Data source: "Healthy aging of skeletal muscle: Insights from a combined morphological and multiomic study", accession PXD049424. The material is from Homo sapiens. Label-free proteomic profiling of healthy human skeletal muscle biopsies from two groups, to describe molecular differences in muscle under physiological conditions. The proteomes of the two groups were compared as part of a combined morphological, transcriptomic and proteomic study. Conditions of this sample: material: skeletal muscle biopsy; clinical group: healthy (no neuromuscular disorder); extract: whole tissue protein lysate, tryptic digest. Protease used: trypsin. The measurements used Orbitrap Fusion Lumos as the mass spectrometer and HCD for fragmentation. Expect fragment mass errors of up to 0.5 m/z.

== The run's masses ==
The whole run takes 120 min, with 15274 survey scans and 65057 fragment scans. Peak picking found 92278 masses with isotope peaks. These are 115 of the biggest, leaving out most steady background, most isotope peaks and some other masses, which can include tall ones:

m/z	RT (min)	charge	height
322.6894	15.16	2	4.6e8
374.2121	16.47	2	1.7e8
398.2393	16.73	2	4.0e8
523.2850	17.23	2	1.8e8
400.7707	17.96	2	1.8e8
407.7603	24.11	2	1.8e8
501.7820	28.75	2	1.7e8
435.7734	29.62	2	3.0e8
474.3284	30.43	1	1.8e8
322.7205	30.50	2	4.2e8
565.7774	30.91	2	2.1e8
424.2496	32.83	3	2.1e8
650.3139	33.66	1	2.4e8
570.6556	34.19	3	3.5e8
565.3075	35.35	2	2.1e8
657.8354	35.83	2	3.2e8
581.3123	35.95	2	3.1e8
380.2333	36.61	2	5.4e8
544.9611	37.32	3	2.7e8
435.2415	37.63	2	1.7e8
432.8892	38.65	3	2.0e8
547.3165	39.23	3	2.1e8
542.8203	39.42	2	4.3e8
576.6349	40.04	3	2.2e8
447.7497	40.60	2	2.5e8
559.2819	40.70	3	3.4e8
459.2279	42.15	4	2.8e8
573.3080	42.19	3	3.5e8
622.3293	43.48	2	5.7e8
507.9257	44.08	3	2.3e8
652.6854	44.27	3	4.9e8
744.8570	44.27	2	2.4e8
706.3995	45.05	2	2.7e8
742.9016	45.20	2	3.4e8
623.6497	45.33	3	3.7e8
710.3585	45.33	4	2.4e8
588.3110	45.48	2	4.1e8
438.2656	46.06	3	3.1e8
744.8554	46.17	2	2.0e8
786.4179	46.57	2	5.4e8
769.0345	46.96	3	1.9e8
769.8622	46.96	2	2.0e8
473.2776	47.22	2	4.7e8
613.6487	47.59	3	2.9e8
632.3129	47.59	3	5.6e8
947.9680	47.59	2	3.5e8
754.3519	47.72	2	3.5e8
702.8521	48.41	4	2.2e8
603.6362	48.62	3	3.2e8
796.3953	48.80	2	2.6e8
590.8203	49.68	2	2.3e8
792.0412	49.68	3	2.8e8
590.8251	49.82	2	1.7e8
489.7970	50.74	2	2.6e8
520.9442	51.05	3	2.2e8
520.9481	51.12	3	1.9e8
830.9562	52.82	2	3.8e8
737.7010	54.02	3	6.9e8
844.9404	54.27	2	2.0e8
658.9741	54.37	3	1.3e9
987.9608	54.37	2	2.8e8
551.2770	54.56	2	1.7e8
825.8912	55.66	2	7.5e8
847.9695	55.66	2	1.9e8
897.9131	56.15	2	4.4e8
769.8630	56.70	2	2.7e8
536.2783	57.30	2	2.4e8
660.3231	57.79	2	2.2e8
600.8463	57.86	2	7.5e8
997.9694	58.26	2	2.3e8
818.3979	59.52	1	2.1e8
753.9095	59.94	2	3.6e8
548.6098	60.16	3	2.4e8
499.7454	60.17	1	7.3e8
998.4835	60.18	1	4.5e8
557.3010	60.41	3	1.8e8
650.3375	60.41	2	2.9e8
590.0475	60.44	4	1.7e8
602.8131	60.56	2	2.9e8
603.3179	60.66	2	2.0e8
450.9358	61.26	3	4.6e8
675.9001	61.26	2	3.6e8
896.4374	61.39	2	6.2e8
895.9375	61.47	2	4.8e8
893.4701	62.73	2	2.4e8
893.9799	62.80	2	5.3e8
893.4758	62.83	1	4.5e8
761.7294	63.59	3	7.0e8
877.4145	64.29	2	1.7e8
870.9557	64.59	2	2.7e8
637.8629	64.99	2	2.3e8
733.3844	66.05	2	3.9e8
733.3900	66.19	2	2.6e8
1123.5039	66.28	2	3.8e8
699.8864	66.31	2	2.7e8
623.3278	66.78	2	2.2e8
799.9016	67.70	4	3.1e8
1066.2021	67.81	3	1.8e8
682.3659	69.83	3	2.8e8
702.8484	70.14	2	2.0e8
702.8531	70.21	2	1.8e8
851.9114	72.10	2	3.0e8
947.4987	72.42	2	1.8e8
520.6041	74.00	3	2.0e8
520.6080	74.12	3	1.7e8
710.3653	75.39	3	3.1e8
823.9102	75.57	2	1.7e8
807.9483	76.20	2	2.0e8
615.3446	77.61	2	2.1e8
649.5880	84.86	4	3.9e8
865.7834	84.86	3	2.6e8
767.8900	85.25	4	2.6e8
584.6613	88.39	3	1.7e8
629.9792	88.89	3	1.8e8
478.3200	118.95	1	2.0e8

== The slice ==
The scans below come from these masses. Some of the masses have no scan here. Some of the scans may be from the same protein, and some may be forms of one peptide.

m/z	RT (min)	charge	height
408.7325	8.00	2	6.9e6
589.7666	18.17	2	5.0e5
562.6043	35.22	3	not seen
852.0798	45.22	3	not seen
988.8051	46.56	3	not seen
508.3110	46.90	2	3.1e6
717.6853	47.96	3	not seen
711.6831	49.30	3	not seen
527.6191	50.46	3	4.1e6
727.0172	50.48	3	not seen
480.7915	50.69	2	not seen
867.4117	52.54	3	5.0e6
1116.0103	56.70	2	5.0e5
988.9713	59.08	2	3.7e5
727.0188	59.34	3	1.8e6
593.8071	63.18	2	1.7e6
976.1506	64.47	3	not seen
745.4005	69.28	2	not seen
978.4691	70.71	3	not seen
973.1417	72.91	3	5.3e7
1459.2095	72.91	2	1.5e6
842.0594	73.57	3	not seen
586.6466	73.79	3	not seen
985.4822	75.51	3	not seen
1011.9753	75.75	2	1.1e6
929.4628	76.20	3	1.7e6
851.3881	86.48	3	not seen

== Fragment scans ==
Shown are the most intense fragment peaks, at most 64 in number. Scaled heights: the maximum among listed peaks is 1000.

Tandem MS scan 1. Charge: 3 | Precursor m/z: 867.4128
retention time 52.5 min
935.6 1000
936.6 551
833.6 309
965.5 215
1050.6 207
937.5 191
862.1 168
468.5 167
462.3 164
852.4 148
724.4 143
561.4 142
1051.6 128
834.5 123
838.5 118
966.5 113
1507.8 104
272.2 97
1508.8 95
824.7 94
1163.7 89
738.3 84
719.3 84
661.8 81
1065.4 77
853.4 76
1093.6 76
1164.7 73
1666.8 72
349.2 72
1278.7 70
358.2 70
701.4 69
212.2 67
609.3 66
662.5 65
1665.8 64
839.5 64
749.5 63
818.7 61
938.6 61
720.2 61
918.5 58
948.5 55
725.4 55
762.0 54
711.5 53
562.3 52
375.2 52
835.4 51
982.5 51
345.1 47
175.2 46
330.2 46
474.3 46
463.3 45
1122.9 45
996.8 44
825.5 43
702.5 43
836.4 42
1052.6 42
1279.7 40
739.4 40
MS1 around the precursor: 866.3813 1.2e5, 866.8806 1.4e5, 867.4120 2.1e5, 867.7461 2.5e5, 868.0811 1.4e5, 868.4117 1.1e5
Call: (fo)-TDLNHENLKGGDDLDPNYVLSSR [medium, 75%]
Ion assignments: 935.6 [y8] | 936.6 [y8 isotope] | 833.6 [b15^2+] | 965.5 [b8] | 1050.6 [y9] | 468.5 [y8^2+] | 462.3 [y4] | 852.4 [b7] | 724.4 [y6] | 561.4 [y5] | 1051.6 [y9 isotope] | 838.5 [y7] | 966.5 [b8 isotope] | 1507.8 [y14] | 1508.8 [y14 isotope] | 824.7 [y22^3+ or b15-H2O^2+] | 1163.7 [y10] | 738.3 [b6] | 719.3 [b13^2+] | 661.8 [b12^2+] | 853.4 [b7 isotope] | 1093.6 [b9] | 1164.7 [y10 isotope] | 1666.8 [b15 isotope] | 349.2 [y3] | 1278.7 [y11] | 358.2 [b3] | 609.3 [b5] | 1665.8 [b15] | 839.5 [y7 isotope] | 918.5 [y8-NH3] | 948.5 [b8-NH3] | 725.4 [y6 isotope] | 562.3 [y5 isotope] | 175.2 [y1] | 330.2 [a3] | 463.3 [y4 isotope] | 996.8 [y18^2+] | 1279.7 [y11 isotope] | 739.4 [b6 isotope]

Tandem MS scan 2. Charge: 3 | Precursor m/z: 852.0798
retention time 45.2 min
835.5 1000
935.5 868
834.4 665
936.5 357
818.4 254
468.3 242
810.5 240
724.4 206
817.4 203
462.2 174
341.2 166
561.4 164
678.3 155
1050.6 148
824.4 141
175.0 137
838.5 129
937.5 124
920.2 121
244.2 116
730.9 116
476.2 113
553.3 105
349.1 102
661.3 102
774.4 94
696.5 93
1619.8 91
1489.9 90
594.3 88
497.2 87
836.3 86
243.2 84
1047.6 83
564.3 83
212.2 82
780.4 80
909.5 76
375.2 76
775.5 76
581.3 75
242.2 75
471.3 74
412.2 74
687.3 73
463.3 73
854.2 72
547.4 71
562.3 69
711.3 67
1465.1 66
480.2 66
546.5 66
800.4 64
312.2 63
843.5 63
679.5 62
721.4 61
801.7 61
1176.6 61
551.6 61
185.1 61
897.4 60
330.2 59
Call: TDLNHENLKGGD(-h2o)DLDPNYVLSSR [low, 40%]; or TDLNHENLKGGDD(-h2o)LDPNYVLSSR [low, 40%]
The site of the modification is ambiguous.
Ion assignments (top candidate): 935.5 [y8] | 936.5 [y8 isotope] | 818.4 [y22^3+] | 468.3 [y8^2+] | 810.5 [b15^2+] | 724.4 [y6] | 462.2 [y4] | 561.4 [y5] | 1050.6 [y9] | 824.4 [b7] | 175.0 [y1] | 838.5 [y7] | 244.2 [y2-H2O] | 553.3 [a5] | 349.1 [y3] | 696.5 [b13^2+] | 1619.8 [b15] | 564.3 [b5-NH3] | 780.4 [y21^3+] | 909.5 [a8] | 581.3 [b5] | 687.3 [b13-H2O^2+] | 463.3 [y4 isotope] | 562.3 [y5 isotope] | 800.4 [y15-H2O^2+] | 312.2 [b3-H2O] | 330.2 [b3]

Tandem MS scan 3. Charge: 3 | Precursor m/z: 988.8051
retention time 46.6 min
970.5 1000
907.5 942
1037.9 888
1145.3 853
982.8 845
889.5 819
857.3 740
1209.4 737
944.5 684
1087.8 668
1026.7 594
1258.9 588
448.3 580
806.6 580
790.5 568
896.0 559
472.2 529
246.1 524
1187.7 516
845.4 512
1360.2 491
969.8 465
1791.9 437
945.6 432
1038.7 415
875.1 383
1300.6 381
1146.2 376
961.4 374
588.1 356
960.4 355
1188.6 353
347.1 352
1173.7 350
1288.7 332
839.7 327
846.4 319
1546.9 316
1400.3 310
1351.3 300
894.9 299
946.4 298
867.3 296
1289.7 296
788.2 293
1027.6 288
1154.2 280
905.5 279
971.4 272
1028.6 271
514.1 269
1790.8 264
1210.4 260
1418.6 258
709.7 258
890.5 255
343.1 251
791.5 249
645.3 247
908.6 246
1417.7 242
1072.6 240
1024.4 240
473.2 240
Call: WERPFEVKDTEEEDFHVDQ(deam)VTTVK [medium, 65%]; or WERPFEVKDTEEEDFHVDQVTTVK isolated at M+1 [very low, 25%]
The extra dalton could be deamidation or an isotope peak.
Ion assignments (top candidate): 907.5 [b22^3+] | 1037.9 [b16^2+] | 1145.3 [b18^2+] | 982.8 [parent-H2O^3+] | 889.5 [y15^2+] | 1209.4 [b19^2+] | 944.5 [b7] | 1087.8 [b17^2+] | 1258.9 [b20^2+] | 448.3 [y4] | 896.0 [b14^2+] | 472.2 [b3] | 246.1 [y2] | 1187.7 [b9] | 845.4 [b6] | 1360.2 [b22^2+] | 969.8 [b15^2+] | 945.6 [b7 isotope] | 1300.6 [b21-H2O^2+] | 960.4 [b15-H2O^2+] | 1188.6 [b9 isotope] | 347.1 [y3] | 1288.7 [b10] | 839.7 [b20^3+] | 846.4 [b6 isotope] | 1351.3 [b22-H2O^2+] | 1790.8 [b14] | 1418.6 [y12] | 709.7 [b11^2+ or y12^2+] | 890.5 [y8] | 645.3 [y11^2+ or b10^2+] | 1417.7 [b11] | 1072.6 [b8]

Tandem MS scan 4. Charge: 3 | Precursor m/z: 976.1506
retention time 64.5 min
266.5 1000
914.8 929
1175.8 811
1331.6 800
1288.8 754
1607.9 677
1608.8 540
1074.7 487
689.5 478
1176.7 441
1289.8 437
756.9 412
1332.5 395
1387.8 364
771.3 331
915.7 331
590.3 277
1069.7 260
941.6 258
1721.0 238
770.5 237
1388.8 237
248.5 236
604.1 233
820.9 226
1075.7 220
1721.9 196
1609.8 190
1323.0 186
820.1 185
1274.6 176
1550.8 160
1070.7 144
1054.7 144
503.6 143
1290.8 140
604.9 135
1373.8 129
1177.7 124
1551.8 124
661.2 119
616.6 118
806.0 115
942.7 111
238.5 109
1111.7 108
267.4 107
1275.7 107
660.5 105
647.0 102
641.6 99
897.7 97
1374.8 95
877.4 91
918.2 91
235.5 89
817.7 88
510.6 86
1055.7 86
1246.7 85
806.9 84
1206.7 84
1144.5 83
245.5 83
Call: AGHPFMWNQHLGYVLTC(cam)PSNLGTGLR [high, 99%]
Ion assignments: 266.5 [b3] | 914.8 [y9] | 1175.8 [y11] | 1331.6 [y23^2+] | 1288.8 [y12] | 1607.9 [y15] | 1608.8 [y15 isotope] | 1074.7 [y10] | 1176.7 [y11 isotope] | 1289.8 [y12 isotope] | 1387.8 [y13] | 915.7 [y9 isotope] | 1069.7 [b9] | 941.6 [b8] | 1721.0 [y16] | 770.5 [b13^2+] | 1388.8 [y13 isotope] | 604.1 [b10^2+] | 1075.7 [y10 isotope] | 1721.9 [y16 isotope] | 820.1 [b14^2+] | 1550.8 [y14] | 1070.7 [b9 isotope] | 503.6 [y5] | 1551.8 [y14 isotope] | 616.6 [y6] | 942.7 [b8 isotope] | 660.5 [b11^2+] | 641.6 [b6] | 897.7 [y9-NH3] | 918.2 [b16-H2O^2+ or b25^3+] | 817.7 [y8] | 1206.7 [b10]

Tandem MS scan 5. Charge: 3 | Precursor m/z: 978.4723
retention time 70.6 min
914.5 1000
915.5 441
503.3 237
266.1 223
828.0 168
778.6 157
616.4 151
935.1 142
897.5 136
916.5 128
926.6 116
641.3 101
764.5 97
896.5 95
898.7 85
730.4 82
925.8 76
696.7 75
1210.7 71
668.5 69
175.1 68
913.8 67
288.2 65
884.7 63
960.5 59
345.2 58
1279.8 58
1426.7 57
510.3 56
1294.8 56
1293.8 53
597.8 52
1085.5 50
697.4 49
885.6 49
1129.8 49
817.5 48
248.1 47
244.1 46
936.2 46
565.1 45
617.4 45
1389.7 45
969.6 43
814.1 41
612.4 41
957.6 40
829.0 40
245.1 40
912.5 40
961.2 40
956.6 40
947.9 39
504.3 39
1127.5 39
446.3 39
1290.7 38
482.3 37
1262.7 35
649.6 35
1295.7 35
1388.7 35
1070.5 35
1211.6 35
Relative to scan 4, this peptide measures about 6.97 Da heavier. Shared peaks include that scan's b3, y5, y6, y8 and y9.
Call: AGHPFM(ox)WNQHLGYVLTC(triox)PSNLGTGLR [medium, 80%]; or AGHPFMW(ox)NQHLGYVLTC(triox)PSNLGTGLR [very low, 5%]
The site of the modification is ambiguous.
Ion assignments (top candidate): 914.5 [y9] | 915.5 [y9 isotope] | 503.3 [y5] | 266.1 [b3] | 828.0 [b14^2+] | 778.6 [b13^2+] | 616.4 [y6] | 935.1 [b16^2+] | 897.5 [y9-NH3] | 896.5 [y9-H2O] | 898.7 [y9-NH3 isotope] | 730.4 [y7] | 175.1 [y1] | 288.2 [y2] | 1279.8 [y12] | 510.3 [b5] | 1085.5 [b9] | 817.5 [y8] | 248.1 [b3-H2O] | 617.4 [y6 isotope] | 504.3 [y5 isotope] | 446.3 [y4] | 482.3 [a5] | 1262.7 [y12-NH3]

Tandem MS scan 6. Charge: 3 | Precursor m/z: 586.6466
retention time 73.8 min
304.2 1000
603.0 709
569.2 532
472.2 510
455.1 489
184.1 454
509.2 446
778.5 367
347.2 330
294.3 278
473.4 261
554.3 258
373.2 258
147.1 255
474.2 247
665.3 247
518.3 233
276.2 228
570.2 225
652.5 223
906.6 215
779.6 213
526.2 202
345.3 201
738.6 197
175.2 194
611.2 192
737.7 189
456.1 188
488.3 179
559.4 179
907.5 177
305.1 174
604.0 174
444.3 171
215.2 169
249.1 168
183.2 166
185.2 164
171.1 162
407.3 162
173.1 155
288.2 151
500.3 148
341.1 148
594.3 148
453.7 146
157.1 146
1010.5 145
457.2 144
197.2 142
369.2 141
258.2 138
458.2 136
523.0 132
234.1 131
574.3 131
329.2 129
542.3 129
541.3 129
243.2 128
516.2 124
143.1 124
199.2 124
Call: RFC(triox)VGLQKIEEIFK [fairly high, 90%]
Ion assignments: 304.2 [b2] | 603.0 [y10^2+] | 455.1 [b3] | 778.5 [y6] | 294.3 [y2] | 554.3 [b4] | 147.1 [y1] | 665.3 [y5] | 276.2 [a2 or y2-H2O] | 652.5 [y11^2+] | 906.6 [y7] | 779.6 [y6 isotope] | 611.2 [b5] | 456.1 [b3 isotope] | 407.3 [y3] | 453.7 [y7^2+] | 574.3 [y9^2+]

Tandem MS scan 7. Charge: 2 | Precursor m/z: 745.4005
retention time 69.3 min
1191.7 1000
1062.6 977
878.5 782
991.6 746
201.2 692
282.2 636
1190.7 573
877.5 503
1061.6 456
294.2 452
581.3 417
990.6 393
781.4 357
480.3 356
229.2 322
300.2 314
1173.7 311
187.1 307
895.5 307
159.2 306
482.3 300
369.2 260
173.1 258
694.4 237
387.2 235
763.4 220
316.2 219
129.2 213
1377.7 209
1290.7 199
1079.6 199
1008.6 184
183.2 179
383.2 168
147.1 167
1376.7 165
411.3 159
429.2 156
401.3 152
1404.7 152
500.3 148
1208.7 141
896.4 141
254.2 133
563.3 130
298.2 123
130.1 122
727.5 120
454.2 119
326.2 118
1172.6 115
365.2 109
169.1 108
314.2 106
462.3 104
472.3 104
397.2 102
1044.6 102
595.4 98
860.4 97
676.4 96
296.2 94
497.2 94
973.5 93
Call: LSVEALNS(-h2o)LTGEFK [medium, 70%]; or LSVE(-h2o)ALNSLTGEFK [very low, 5%]
The site of the modification is ambiguous.
Ion assignments (top candidate): 201.2 [b2] | 282.2 [b3-H2O] | 1190.7 [y11] | 877.5 [y8] | 1061.6 [y10] | 294.2 [y2] | 581.3 [y5] | 990.6 [y9] | 480.3 [y4] | 300.2 [b3] | 1173.7 [y11-NH3] | 482.3 [b5-H2O] | 173.1 [a2] | 694.4 [y6] | 763.4 [y7] | 129.2 [y1-H2O] | 183.2 [b2-H2O] | 147.1 [y1] | 1376.7 [y13] | 411.3 [b4-H2O] | 429.2 [b4] | 401.3 [a4] | 500.3 [b5] | 563.3 [y5-H2O] | 727.5 [b7] | 1172.6 [y11-H2O] | 462.3 [y4-H2O] | 472.3 [a5] | 1044.6 [y10-NH3] | 595.4 [b6-H2O] | 860.4 [y8-NH3] | 676.4 [y6-H2O] | 973.5 [y9-NH3]

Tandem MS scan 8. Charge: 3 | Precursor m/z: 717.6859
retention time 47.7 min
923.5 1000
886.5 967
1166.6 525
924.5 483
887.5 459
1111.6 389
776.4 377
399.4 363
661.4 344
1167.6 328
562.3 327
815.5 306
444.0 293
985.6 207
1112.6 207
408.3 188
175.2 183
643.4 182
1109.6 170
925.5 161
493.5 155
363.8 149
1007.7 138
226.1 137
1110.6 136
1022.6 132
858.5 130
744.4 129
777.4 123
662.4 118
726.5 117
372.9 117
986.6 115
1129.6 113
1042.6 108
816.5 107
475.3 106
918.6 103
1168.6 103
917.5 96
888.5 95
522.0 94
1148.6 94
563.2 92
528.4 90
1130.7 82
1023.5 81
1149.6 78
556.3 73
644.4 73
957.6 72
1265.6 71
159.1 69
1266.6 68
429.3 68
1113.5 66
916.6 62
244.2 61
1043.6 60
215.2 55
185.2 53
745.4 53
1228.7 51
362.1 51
Call: RGTGGVDTAAVGSVFDVSNADR [high, 99%]
Ion assignments: 923.5 [y8] | 886.5 [b10] | 1166.6 [y11] | 924.5 [y8 isotope] | 887.5 [b10 isotope] | 1111.6 [b13-H2O] | 776.4 [y7] | 661.4 [y6] | 1167.6 [y11 isotope] | 562.3 [y5] | 815.5 [b9] | 444.0 [b10^2+] | 985.6 [b11] | 1112.6 [b13-H2O isotope] | 408.3 [b9^2+] | 175.2 [y1] | 643.4 [b7] | 1109.6 [y10] | 493.5 [b11^2+] | 1110.6 [y10 isotope] | 1022.6 [y9] | 858.5 [a10] | 744.4 [b8] | 777.4 [y7 isotope] | 662.4 [y6 isotope] | 726.5 [b8-H2O] | 372.9 [b8^2+] | 986.6 [b11 isotope] | 1129.6 [b13] | 1042.6 [b12] | 816.5 [b9 isotope] | 475.3 [y4] | 522.0 [b12^2+] | 1148.6 [y11-H2O] | 563.2 [y5 isotope] | 528.4 [b6] | 1130.7 [b13 isotope] | 1023.5 [y9 isotope] | 556.3 [b13-H2O^2+] | 957.6 [a11] | 1265.6 [y12] | 1266.6 [y12 isotope] | 429.3 [b5] | 1043.6 [b12 isotope] | 215.2 [b5^2+] | 745.4 [b8 isotope] | 1228.7 [b14]

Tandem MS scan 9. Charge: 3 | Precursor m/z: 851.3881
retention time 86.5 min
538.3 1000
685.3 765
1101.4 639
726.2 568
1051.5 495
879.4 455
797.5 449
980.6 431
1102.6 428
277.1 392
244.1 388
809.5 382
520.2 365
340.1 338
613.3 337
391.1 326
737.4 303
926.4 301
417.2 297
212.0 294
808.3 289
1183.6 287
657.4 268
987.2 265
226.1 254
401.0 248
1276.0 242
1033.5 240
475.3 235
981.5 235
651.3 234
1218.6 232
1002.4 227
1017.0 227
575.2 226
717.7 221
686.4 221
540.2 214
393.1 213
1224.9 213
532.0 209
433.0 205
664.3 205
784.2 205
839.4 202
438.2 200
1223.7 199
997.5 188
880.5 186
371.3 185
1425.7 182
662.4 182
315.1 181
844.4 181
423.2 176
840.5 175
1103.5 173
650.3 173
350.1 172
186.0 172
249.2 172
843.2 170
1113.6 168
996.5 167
Call: (fo)-GSIHDFPGFDPNQDAEALYTAMK [fairly high, 85%]
Ion assignments: 538.3 [b5] | 685.3 [b6] | 1101.4 [b10] | 726.2 [y6 or y13^2+] | 797.5 [y7] | 520.2 [b5-H2O] | 613.3 [y5] | 926.4 [y8] | 212.0 [b4^2+] | 686.4 [b6 isotope] | 784.2 [y14^2+] | 839.4 [b8] | 997.5 [y9] | 423.2 [b4]

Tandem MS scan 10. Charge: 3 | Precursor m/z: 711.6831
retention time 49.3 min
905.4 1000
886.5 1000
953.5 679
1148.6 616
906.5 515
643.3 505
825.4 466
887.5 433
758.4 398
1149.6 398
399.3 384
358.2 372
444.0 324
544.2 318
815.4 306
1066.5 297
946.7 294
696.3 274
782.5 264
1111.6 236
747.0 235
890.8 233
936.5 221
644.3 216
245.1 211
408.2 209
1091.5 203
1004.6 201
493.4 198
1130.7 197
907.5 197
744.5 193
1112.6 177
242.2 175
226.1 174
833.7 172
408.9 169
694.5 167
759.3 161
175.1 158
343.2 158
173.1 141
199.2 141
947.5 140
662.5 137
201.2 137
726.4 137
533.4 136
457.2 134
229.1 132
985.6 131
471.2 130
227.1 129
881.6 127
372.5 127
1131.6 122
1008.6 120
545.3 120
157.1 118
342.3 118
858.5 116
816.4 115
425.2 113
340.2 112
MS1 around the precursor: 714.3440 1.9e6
Relative to scan 8, the neutral mass is about 18.01 Da lighter. The peaks in common include scan 8's b8, b9, b9^2+, b10, b10^2+, b11, b11^2+ and y1. Shifted by that mass: scan 8's y4 to 457.2, y5 to 544.2, y7 to 758.4, y8 to 905.4, y9 to 1004.6.
Call: RGTGGVDTAAVGSVFDVSNAD(-h2o)R [medium, 80%]
Ion assignments: 905.4 [y8] | 886.5 [b10] | 1148.6 [y11] | 906.5 [y8 isotope] | 643.3 [y6 or b7] | 887.5 [b10 isotope] | 758.4 [y7] | 1149.6 [y11 isotope] | 444.0 [b10^2+] | 544.2 [y5] | 815.4 [b9] | 1111.6 [b13-H2O] | 408.2 [b9^2+] | 1091.5 [y10] | 1004.6 [y9] | 493.4 [b11^2+] | 744.5 [b8] | 1112.6 [b13-H2O isotope] | 759.3 [y7 isotope] | 175.1 [y1] | 343.2 [y3] | 726.4 [b8-H2O] | 457.2 [y4] | 229.1 [y4^2+] | 985.6 [b11] | 881.6 [y18^2+] | 545.3 [y5 isotope] | 858.5 [a10] | 816.4 [b9 isotope]

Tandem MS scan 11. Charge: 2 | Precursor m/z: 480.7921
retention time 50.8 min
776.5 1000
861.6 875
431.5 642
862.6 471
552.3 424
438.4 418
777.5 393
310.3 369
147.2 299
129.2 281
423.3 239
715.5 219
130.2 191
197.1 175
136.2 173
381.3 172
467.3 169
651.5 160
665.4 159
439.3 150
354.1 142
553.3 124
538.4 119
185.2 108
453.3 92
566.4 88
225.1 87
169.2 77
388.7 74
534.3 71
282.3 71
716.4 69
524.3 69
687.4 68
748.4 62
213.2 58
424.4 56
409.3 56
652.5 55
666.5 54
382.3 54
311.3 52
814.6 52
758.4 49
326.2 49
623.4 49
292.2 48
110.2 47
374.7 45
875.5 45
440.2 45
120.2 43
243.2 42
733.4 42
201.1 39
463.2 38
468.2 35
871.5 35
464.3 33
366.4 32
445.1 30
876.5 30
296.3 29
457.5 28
Call: VLT(-h2o)LELYK [fairly high, 90%]
Ion assignments: 861.6 [y7] | 431.5 [y7^2+] | 862.6 [y7 isotope] | 552.3 [y4] | 310.3 [y2] | 147.2 [y1] | 129.2 [y1-H2O] | 423.3 [y3] | 136.2 [immonium Y] | 381.3 [a4] | 651.5 [b6] | 665.4 [y5] | 553.3 [y4 isotope] | 538.4 [b5] | 185.2 [a2] | 534.3 [y4-H2O] | 748.4 [y6] | 213.2 [b2] | 424.4 [y3 isotope] | 409.3 [b4] | 652.5 [b6 isotope] | 666.5 [y5 isotope] | 814.6 [b7] | 292.2 [y2-H2O] | 374.7 [y6^2+] | 296.3 [b3]

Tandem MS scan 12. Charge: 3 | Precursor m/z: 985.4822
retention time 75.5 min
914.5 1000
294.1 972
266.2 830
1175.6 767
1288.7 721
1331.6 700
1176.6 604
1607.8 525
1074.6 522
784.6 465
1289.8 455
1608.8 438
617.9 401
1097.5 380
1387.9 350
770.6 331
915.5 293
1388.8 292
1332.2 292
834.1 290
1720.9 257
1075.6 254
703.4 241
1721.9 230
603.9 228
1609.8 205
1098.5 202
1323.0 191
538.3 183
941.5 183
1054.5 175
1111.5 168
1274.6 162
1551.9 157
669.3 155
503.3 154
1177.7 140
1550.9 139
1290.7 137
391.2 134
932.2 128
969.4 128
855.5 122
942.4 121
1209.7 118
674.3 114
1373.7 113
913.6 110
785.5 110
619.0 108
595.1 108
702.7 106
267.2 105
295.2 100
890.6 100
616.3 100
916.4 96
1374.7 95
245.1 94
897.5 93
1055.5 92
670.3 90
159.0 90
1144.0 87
Against scan 4, the neutral mass is about 27.99 Da heavier. Shared peaks include that scan's y10, y11, y12, y13, y14, y15, y16 and y23^2+. Shifted by that mass, divided by the ion's charge: scan 4's b3 to 294.1, b6 to 669.3, b8 to 969.4, b9 to 1097.5, b10^2+ to 617.9.
Call: (fo)-AGHPFMWNQHLGYVLTC(cam)PSNLGTGLR [medium, 80%]
Ion assignments: 914.5 [y9] | 294.1 [b3] | 266.2 [a3] | 1175.6 [y11] | 1288.7 [y12] | 1331.6 [y23^2+] | 1176.6 [y11 isotope] | 1607.8 [y15] | 1074.6 [y10] | 784.6 [b13^2+] | 1289.8 [y12 isotope] | 1608.8 [y15 isotope] | 617.9 [b10^2+] | 1097.5 [b9] | 1387.9 [y13] | 915.5 [y9 isotope] | 1388.8 [y13 isotope] | 834.1 [b14^2+] | 1720.9 [y16] | 1075.6 [y10 isotope] | 1721.9 [y16 isotope] | 1098.5 [b9 isotope] | 538.3 [b5] | 1551.9 [y14 isotope] | 669.3 [b6] | 503.3 [y5] | 1550.9 [y14] | 391.2 [b4] | 932.2 [b16-H2O^2+] | 969.4 [b8] | 855.5 [b7 or y22^3+] | 674.3 [b11^2+] | 890.6 [b15^2+] | 616.3 [y6] | 897.5 [y9-NH3] | 159.0 [immonium W] | 1144.0 [y20^2+]

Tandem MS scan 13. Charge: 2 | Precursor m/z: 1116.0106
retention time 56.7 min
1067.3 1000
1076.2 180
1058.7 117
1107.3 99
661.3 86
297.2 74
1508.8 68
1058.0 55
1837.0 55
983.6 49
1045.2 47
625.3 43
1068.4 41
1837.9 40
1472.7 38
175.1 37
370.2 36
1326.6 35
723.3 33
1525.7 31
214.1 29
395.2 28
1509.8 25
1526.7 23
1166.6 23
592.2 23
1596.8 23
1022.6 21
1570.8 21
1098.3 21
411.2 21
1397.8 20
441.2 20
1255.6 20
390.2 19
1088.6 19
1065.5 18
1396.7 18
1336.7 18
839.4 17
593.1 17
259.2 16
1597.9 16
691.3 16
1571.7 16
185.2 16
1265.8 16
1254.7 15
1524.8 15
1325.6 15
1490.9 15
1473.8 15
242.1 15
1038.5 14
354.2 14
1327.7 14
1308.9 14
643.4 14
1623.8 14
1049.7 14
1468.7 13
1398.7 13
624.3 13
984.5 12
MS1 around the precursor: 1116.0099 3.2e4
Against scan 8, this peptide measures about 79.97 Da heavier. Shared peaks include scan 8's y1, y6, y9 and y11. Shifted by that mass: that scan's b7 to 723.3, b11 to 1065.5.
Call: RGT(ph)GGVDTAAVGSVFDVSNADR [high, 98%]
Ion assignments: 1067.3 [parent-H3PO4^2+] | 1107.3 [parent-H2O^2+] | 661.3 [y6] | 297.2 [b3-H3PO4] | 1508.8 [y15] | 1837.0 [y19] | 625.3 [b7-H3PO4] | 1837.9 [y19 isotope] | 1472.7 [b16-H3PO4] | 175.1 [y1] | 723.3 [b7] | 214.1 [b2] | 395.2 [b3] | 1509.8 [y15 isotope] | 1166.6 [y11] | 1022.6 [y9] | 1570.8 [b16] | 411.2 [b5-H3PO4] | 1065.5 [b11] | 1473.8 [b16-H3PO4 isotope] | 354.2 [b4-H3PO4]

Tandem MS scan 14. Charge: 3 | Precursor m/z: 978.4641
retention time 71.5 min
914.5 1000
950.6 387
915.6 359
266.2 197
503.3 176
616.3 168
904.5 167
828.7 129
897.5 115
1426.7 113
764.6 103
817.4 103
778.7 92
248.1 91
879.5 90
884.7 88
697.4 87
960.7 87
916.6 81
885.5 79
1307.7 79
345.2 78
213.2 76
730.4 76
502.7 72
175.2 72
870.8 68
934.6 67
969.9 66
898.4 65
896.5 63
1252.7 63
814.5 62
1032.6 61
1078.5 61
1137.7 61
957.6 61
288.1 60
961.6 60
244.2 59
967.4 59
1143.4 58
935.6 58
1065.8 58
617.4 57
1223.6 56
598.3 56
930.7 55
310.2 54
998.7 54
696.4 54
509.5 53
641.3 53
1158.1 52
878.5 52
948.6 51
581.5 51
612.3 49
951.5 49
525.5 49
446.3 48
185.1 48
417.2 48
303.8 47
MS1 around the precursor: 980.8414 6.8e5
Against scan 4, the neutral mass is about 6.94 Da heavier. Shared peaks include that scan's b3, y5, y6, y8 and y9.
Call: AGHPFM(ox)WNQHLGYVLTC(triox)PSNLGTGLR [medium, 70%]; or AGHP(ox)FMWNQHLGYVLTC(triox)PSNLGTGLR [very low, 15%]
The site of the modification is ambiguous.
Ion assignments (top candidate): 914.5 [y9] | 915.6 [y9 isotope] | 266.2 [b3] | 503.3 [y5] | 616.3 [y6] | 897.5 [y9-NH3] | 817.4 [y8] | 778.7 [b13^2+] | 248.1 [b3-H2O] | 884.7 [b15^2+] | 345.2 [y3] | 730.4 [y7] | 175.2 [y1] | 898.4 [y9-NH3 isotope] | 896.5 [y9-H2O] | 288.1 [y2] | 617.4 [y6 isotope] | 446.3 [y4]

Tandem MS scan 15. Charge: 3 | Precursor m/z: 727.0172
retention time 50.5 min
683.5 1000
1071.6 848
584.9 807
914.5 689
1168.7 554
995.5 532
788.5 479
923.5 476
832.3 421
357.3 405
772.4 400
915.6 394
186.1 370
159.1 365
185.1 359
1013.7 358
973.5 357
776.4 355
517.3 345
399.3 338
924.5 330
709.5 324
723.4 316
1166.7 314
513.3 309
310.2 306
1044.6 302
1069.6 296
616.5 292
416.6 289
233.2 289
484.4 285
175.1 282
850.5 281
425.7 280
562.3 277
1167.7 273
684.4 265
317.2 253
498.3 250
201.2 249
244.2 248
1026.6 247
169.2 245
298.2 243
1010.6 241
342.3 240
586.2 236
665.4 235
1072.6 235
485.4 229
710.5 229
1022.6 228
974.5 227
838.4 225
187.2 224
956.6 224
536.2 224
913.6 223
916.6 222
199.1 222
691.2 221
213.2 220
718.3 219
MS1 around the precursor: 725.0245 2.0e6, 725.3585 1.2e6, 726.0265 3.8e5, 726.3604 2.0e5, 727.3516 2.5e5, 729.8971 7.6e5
Call: (fo)-RGTGGVDTAAVGSVFDVSNADR [very low, 35%]
Ion assignments: 914.5 [b10] | 923.5 [y8] | 772.4 [b8] | 915.6 [b10 isotope] | 185.1 [b1] | 1013.7 [b11] | 776.4 [y7] | 924.5 [y8 isotope] | 1166.7 [y11] | 175.1 [y1] | 562.3 [y5] | 1167.7 [y11 isotope] | 498.3 [b11-H2O^2+] | 1022.6 [y9] | 536.2 [b12^2+]

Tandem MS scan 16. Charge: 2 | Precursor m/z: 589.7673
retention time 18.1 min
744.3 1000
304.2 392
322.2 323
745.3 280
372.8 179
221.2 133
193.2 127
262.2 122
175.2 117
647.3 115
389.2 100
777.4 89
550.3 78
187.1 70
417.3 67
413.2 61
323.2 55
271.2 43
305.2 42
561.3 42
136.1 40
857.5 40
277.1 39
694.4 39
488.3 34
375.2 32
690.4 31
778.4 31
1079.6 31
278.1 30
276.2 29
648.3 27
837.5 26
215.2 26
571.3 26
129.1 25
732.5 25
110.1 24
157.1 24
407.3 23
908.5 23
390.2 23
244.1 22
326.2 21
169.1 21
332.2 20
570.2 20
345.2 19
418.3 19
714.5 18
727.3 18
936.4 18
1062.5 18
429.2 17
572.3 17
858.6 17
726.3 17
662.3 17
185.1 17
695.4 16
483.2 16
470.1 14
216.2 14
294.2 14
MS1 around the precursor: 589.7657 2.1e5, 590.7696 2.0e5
Call: GYTLPPHC(triox)SR [fairly high, 90%]
Ion assignments: 744.3 [y6] | 304.2 [b3-H2O] | 322.2 [b3] | 745.3 [y6 isotope] | 372.8 [y6^2+] | 221.2 [b2] | 193.2 [a2] | 262.2 [y2] | 175.2 [y1] | 647.3 [y5] | 550.3 [y4] | 417.3 [b4-H2O] | 413.2 [y3] | 561.3 [y9^2+] | 136.1 [immonium Y] | 857.5 [y7] | 648.3 [y5 isotope] | 110.1 [immonium H] | 407.3 [a4] | 244.1 [y2-H2O] | 418.3 [b4-H2O isotope] | 858.6 [y7 isotope] | 726.3 [y6-H2O] | 294.2 [a3]

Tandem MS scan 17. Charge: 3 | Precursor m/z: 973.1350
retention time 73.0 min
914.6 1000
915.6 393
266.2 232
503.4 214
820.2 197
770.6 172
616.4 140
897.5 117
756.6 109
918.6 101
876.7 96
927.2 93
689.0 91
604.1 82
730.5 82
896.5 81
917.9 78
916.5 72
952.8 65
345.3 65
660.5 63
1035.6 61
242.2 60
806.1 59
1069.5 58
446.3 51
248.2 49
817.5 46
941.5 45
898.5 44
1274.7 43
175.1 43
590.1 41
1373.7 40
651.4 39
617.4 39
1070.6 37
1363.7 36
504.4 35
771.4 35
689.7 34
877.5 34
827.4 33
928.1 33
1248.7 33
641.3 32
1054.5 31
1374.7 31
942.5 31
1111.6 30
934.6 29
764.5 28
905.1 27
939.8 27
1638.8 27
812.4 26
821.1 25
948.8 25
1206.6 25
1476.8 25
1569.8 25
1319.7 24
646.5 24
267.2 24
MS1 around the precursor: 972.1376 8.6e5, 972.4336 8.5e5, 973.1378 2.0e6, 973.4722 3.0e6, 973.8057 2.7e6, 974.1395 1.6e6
Against scan 4, this peptide measures about 9.05 Da lighter. Shared peaks include scan 4's b10^2+, b11^2+, b13^2+, b14^2+, y5, y6, y8 and y9.
Call: AGHPFMWNQHLGYVLTC(triox)PSNLGTGLR [fairly high, 90%]
Ion assignments: 914.6 [y9] | 915.6 [y9 isotope] | 266.2 [b3] | 503.4 [y5] | 820.2 [b14^2+] | 770.6 [b13^2+] | 616.4 [y6] | 897.5 [y9-NH3] | 876.7 [b15^2+] | 927.2 [b16^2+] | 689.0 [b12^2+] | 604.1 [b10^2+] | 730.5 [y7] | 896.5 [y9-H2O] | 345.3 [y3] | 660.5 [b11^2+] | 1069.5 [b9] | 446.3 [y4] | 248.2 [b3-H2O] | 817.5 [y8] | 941.5 [b8] | 898.5 [y9-NH3 isotope] | 175.1 [y1] | 617.4 [y6 isotope] | 1070.6 [b9 isotope] | 504.4 [y5 isotope] | 827.4 [b7] | 641.3 [b6] | 942.5 [b8 isotope] | 1638.8 [b14] | 1206.6 [b10] | 1319.7 [b11]

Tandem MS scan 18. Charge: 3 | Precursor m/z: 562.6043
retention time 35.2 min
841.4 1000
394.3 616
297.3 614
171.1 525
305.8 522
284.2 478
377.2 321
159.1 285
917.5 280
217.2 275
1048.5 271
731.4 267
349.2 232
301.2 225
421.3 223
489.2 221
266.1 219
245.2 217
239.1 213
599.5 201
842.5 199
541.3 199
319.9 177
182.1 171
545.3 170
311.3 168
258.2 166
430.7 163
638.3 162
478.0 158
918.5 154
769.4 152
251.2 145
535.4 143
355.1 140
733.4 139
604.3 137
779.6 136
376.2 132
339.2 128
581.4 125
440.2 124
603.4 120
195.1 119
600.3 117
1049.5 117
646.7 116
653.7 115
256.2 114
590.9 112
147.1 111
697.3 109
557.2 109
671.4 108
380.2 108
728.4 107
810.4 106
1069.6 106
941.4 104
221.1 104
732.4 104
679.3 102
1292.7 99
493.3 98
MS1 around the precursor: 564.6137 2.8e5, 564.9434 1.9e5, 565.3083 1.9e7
Call: KAGHPFMWNQHLGY [high, 99%]
Ion assignments: 394.3 [b4] | 377.2 [b4-NH3] | 159.1 [immonium W] | 917.5 [y7] | 1048.5 [y8] | 731.4 [y6] | 489.2 [y4] | 245.2 [y4^2+] | 239.1 [y2] | 599.5 [b10^2+] | 319.9 [b6^2+] | 182.1 [y1] | 638.3 [b6] | 918.5 [y7 isotope] | 769.4 [b7] | 535.4 [b9^2+] | 779.6 [y13^2+] | 376.2 [b4-H2O or b7-H2O^2+] | 1049.5 [y8 isotope] | 646.7 [y10^2+] | 1069.6 [b9] | 221.1 [y2-H2O] | 732.4 [y6 isotope] | 1292.7 [y10]

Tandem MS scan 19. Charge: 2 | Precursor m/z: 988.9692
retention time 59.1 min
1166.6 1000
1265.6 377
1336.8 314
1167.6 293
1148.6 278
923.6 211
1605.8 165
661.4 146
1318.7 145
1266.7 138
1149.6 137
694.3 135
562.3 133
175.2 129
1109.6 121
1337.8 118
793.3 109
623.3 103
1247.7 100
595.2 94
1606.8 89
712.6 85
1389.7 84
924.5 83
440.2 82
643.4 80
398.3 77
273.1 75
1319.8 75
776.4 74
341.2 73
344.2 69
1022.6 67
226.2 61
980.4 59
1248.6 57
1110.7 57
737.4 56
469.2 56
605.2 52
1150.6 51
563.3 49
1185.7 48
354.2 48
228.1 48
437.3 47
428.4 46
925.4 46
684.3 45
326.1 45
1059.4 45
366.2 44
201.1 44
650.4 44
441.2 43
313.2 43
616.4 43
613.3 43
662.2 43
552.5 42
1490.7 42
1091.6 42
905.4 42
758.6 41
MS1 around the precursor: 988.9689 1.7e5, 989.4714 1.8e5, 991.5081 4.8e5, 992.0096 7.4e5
Call: GTGGVDT(-h2o)AAVGSVFDVSNADR [low, 45%]; or GTGGVD(-h2o)TAAVGSVFDVSNADR [low, 40%]; or GT(-h2o)GGVDTAAVGSVFDVSNADR [very low, 5%]
The site of the modification is ambiguous.
Ion assignments (top candidate): 1166.6 [y11] | 1265.6 [y12] | 1336.8 [y13] | 1167.6 [y11 isotope] | 1148.6 [y11-H2O] | 923.6 [y8] | 1605.8 [y16] | 661.4 [y6] | 1318.7 [y13-H2O] | 1266.7 [y12 isotope] | 1149.6 [y11-H2O isotope] | 694.3 [b9-H2O] | 562.3 [y5] | 175.2 [y1] | 1109.6 [y10] | 1337.8 [y13 isotope] | 793.3 [b10-H2O] | 623.3 [b8-H2O] | 1247.7 [y12-H2O] | 1606.8 [y16 isotope] | 1389.7 [y14-H2O] | 924.5 [y8 isotope] | 643.4 [y6-H2O] | 1319.8 [y13-H2O isotope] | 776.4 [y7] | 1022.6 [y9] | 1110.7 [y10 isotope] | 469.2 [b6-H2O] | 563.3 [y5 isotope] | 354.2 [b5-H2O] | 684.3 [a9] | 613.3 [a8] | 662.2 [y6 isotope] | 1490.7 [y15] | 1091.6 [y10-H2O] | 905.4 [y8-H2O]

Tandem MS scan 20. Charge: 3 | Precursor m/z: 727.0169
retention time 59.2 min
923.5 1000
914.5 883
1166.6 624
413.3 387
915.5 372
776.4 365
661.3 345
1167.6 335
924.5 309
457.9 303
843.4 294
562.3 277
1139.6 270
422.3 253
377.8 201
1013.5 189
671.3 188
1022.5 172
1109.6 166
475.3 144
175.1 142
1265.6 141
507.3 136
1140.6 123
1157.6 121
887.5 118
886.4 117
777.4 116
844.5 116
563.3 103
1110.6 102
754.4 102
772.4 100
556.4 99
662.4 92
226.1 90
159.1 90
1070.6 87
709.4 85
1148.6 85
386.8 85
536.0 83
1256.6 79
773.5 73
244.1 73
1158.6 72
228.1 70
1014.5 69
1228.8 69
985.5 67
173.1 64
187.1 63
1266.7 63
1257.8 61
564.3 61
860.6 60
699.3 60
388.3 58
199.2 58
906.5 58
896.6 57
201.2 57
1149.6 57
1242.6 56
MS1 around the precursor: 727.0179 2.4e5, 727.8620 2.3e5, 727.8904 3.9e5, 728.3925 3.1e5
Relative to scan 8, this peptide measures about 27.99 Da heavier. Recurring here: that scan's y5, y6, y7, y8, y9, y10, y11 and y12. Shifted by that mass, divided by the ion's charge: scan 8's b6 to 556.4, b7 to 671.3, b8 to 772.4, b8^2+ to 386.8, b9 to 843.4.
Call: (fo)-RGTGGVDTAAVGSVFDVSNADR [low, 50%]; or RGT(fo)GGVDTAAVGSVFDVSNADR [very low, 10%]
The site of the modification is ambiguous.
Ion assignments (top candidate): 923.5 [y8] | 914.5 [b10] | 1166.6 [y11] | 915.5 [b10 isotope] | 776.4 [y7] | 661.3 [y6] | 1167.6 [y11 isotope] | 924.5 [y8 isotope] | 457.9 [b10^2+] | 843.4 [b9] | 562.3 [y5] | 1139.6 [b13-H2O] | 422.3 [b9^2+] | 1013.5 [b11] | 671.3 [b7] | 1022.5 [y9] | 1109.6 [y10] | 475.3 [y4] | 175.1 [y1] | 1265.6 [y12] | 507.3 [b11^2+] | 1140.6 [b13-H2O isotope] | 1157.6 [b13] | 886.4 [a10] | 777.4 [y7 isotope] | 844.5 [b9 isotope] | 563.3 [y5 isotope] | 1110.6 [y10 isotope] | 754.4 [b8-H2O] | 772.4 [b8] | 556.4 [b6] | 662.4 [y6 isotope] | 1070.6 [b12] | 386.8 [b8^2+] | 536.0 [b12^2+] | 1256.6 [b14] | 1158.6 [b13 isotope] | 1014.5 [b11 isotope] | 1266.7 [y12 isotope] | 1257.8 [b14 isotope] | 906.5 [y8-NH3] | 896.6 [b10-H2O]

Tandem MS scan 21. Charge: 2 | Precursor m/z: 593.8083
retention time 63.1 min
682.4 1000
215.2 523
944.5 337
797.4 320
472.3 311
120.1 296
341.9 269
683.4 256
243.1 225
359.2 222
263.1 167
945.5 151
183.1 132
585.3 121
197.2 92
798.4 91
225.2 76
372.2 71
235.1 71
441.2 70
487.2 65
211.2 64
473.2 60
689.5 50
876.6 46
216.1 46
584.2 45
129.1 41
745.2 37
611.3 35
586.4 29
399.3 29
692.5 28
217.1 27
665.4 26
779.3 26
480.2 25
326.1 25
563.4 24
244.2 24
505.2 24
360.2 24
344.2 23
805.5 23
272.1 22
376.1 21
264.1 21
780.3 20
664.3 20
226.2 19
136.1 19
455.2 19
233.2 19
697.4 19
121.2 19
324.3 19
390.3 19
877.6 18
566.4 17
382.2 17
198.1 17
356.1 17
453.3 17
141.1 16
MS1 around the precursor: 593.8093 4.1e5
Call: ELFDPIISD(-h2o)R [medium, 80%]; or ELFDPIIS(-h2o)DR [very low, 5%]
The site of the modification is ambiguous.
Ion assignments (top candidate): 682.4 [y6] | 215.2 [a2] | 944.5 [y8] | 797.4 [y7] | 472.3 [y4] | 120.1 [immonium F] | 341.9 [y6^2+] | 683.4 [y6 isotope] | 243.1 [b2] | 359.2 [y3] | 945.5 [y8 isotope] | 585.3 [y5] | 798.4 [y7 isotope] | 225.2 [b2-H2O] | 372.2 [b3-H2O] | 487.2 [b4-H2O] | 473.2 [y4 isotope] | 584.2 [b5-H2O] | 586.4 [y5 isotope] | 399.3 [y7^2+] | 665.4 [y6-NH3] | 505.2 [b4] | 360.2 [y3 isotope] | 272.1 [y2] | 697.4 [b6-H2O]

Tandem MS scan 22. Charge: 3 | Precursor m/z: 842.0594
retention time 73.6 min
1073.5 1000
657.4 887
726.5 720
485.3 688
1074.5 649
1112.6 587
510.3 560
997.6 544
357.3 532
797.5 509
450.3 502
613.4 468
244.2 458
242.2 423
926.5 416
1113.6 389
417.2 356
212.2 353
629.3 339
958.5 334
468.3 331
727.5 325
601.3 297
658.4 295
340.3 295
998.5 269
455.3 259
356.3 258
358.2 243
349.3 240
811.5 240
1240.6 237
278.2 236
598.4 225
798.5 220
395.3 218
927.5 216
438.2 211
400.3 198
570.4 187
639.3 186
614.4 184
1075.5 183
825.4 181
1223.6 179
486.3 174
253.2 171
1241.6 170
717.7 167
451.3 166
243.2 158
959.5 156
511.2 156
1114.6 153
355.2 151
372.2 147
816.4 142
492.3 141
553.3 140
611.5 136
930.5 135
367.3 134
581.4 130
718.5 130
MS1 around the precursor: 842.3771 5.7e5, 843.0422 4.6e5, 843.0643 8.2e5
Relative to scan 9, the neutral mass is about 27.99 Da lighter. Shared peaks include scan 9's y5, y7, y8 and y9. Moved by the same mass: that scan's b4 to 395.3, b5 to 510.3, b6 to 657.4, b8 to 811.5, b10 to 1073.5.
Call: GSIHDFPGFDPNQDAEALYTAMK [fairly high, 90%]
Ion assignments: 1073.5 [b10] | 657.4 [b6] | 726.5 [y6 or y13^2+] | 1074.5 [b10 isotope] | 1112.6 [y10] | 510.3 [b5] | 997.6 [y9] | 797.5 [y7] | 450.3 [y4] | 613.4 [y5] | 926.5 [y8] | 1113.6 [y10 isotope] | 958.5 [b9] | 658.4 [b6 isotope] | 998.5 [y9 isotope] | 349.3 [y3] | 811.5 [b8] | 1240.6 [y11] | 278.2 [y2] | 798.5 [y7 isotope] | 395.3 [b4] | 927.5 [y8 isotope] | 639.3 [b6-H2O] | 614.4 [y5 isotope] | 1223.6 [y11-NH3] | 1241.6 [y11 isotope] | 451.3 [y4 isotope] | 959.5 [b9 isotope] | 511.2 [b5 isotope] | 492.3 [b5-H2O] | 930.5 [a9] | 367.3 [a4]

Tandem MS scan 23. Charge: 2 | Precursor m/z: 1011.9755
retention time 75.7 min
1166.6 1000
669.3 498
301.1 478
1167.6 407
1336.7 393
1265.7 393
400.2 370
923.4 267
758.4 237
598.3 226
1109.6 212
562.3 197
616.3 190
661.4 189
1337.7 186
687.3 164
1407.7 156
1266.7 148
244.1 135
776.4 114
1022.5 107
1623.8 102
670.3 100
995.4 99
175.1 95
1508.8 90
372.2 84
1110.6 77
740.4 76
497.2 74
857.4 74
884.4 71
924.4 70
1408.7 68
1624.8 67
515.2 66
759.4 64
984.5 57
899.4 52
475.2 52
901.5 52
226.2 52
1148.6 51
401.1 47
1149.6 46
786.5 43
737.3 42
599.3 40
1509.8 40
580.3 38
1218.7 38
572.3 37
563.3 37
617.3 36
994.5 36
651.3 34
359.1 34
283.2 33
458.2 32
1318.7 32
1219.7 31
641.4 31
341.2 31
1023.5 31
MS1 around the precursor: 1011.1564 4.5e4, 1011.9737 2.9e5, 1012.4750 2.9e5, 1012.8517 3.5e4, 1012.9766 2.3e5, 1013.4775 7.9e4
Against scan 8, this peptide measures about 128.10 Da lighter. Recurring here: that scan's y5, y6, y7, y8, y9, y10, y11 and y12. Shifted by that mass: that scan's b5 to 301.1 (b4 here), b6 to 400.2 (b5 here), b7 to 515.2 (b6 here), b8 to 616.3 (b7 here), b9 to 687.3 (b8 here).
Call: (fo)-GTGGVDTAAVGSVFDVSNADR [fairly high, 85%]
Ion assignments: 1166.6 [y11] | 301.1 [b4] | 1167.6 [y11 isotope] | 1336.7 [y13] | 1265.7 [y12] | 400.2 [b5] | 923.4 [y8] | 758.4 [b9 or y7-H2O] | 598.3 [b7-H2O] | 1109.6 [y10] | 562.3 [y5] | 616.3 [b7] | 661.4 [y6] | 1337.7 [y13 isotope] | 687.3 [b8] | 1407.7 [y14] | 1266.7 [y12 isotope] | 244.1 [b3] | 776.4 [y7] | 1022.5 [y9] | 1623.8 [y16] | 175.1 [y1] | 1508.8 [y15] | 372.2 [a5] | 1110.6 [y10 isotope] | 740.4 [b9-H2O] | 497.2 [b6-H2O] | 857.4 [b10] | 924.4 [y8 isotope] | 1408.7 [y14 isotope] | 1624.8 [y16 isotope] | 515.2 [b6] | 984.5 [b12-NH3] | 475.2 [y4] | 226.2 [b3-H2O] | 1148.6 [y11-H2O] | 401.1 [b5 isotope] | 599.3 [b7-H2O isotope] | 1509.8 [y15 isotope] | 563.3 [y5 isotope] | 617.3 [b7 isotope] | 283.2 [b4-H2O] | 458.2 [y4-NH3] | 1318.7 [y13-H2O] | 1023.5 [y9 isotope]

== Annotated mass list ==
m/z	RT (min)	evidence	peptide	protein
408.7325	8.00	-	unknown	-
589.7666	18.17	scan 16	GYTLPPHC(triox)SR	CKM
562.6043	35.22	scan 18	KAGHPFMWNQHLGY	CKM
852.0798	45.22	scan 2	TDLNHENLKGGD(-h2o)DLDPNYVLSSR (site uncertain)	CKM
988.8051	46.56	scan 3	WERPFEVKDTEEEDFHVDQ(deam)VTTVK (uncertain)	SERPINA1
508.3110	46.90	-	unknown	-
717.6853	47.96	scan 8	RGTGGVDTAAVGSVFDVSNADR	CKM
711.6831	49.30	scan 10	RGTGGVDTAAVGSVFDVSNAD(-h2o)R (uncertain)	CKM, if the peptide is right
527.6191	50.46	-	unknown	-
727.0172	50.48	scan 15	(fo)-RGTGGVDTAAVGSVFDVSNADR (only a guess)	CKM, if the peptide is right
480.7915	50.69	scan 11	VLT(-h2o)LELYK	CKM
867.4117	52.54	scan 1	(fo)-TDLNHENLKGGDDLDPNYVLSSR (uncertain)	CKM, if the peptide is right
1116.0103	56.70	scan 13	RGT(ph)GGVDTAAVGSVFDVSNADR	CKM
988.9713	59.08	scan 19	GTGGVDT(-h2o)AAVGSVFDVSNADR (site uncertain)	CKM
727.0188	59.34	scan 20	(fo)-RGTGGVDTAAVGSVFDVSNADR (uncertain)	CKM, if the peptide is right
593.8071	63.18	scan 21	ELFDPIISD(-h2o)R (site uncertain)	CKM
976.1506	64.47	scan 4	AGHPFMWNQHLGYVLTC(cam)PSNLGTGLR	CKM
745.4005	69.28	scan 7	LSVEALNS(-h2o)LTGEFK (uncertain)	CKM, if the peptide is right
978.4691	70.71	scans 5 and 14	AGHPFM(ox)WNQHLGYVLTC(triox)PSNLGTGLR (site uncertain)	CKM
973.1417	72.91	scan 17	AGHPFMWNQHLGYVLTC(triox)PSNLGTGLR	CKM
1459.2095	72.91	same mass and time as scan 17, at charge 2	AGHPFMWNQHLGYVLTC(triox)PSNLGTGLR	CKM
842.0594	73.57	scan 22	GSIHDFPGFDPNQDAEALYTAMK	ANXA6
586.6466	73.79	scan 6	RFC(triox)VGLQKIEEIFK	CKM
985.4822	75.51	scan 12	(fo)-AGHPFMWNQHLGYVLTC(cam)PSNLGTGLR (uncertain)	CKM, if the peptide is right
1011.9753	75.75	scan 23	(fo)-GTGGVDTAAVGSVFDVSNADR	CKM
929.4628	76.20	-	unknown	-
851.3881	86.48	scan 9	(fo)-GSIHDFPGFDPNQDAEALYTAMK	ANXA6

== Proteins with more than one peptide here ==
- Scans 2, 4, 5, 6, 8, 11, 13, 14, 16, 17, 18, 19, 21 and 23: 9 peptides of Creatine kinase M-type (CKM, P06732). These scans cover residues 33-40, 87-96, 108-130, 139-148, 252-292 and 320-341 of its 381 residues. Scans 1, 7, 10, 12, 15 and 20 may belong here too.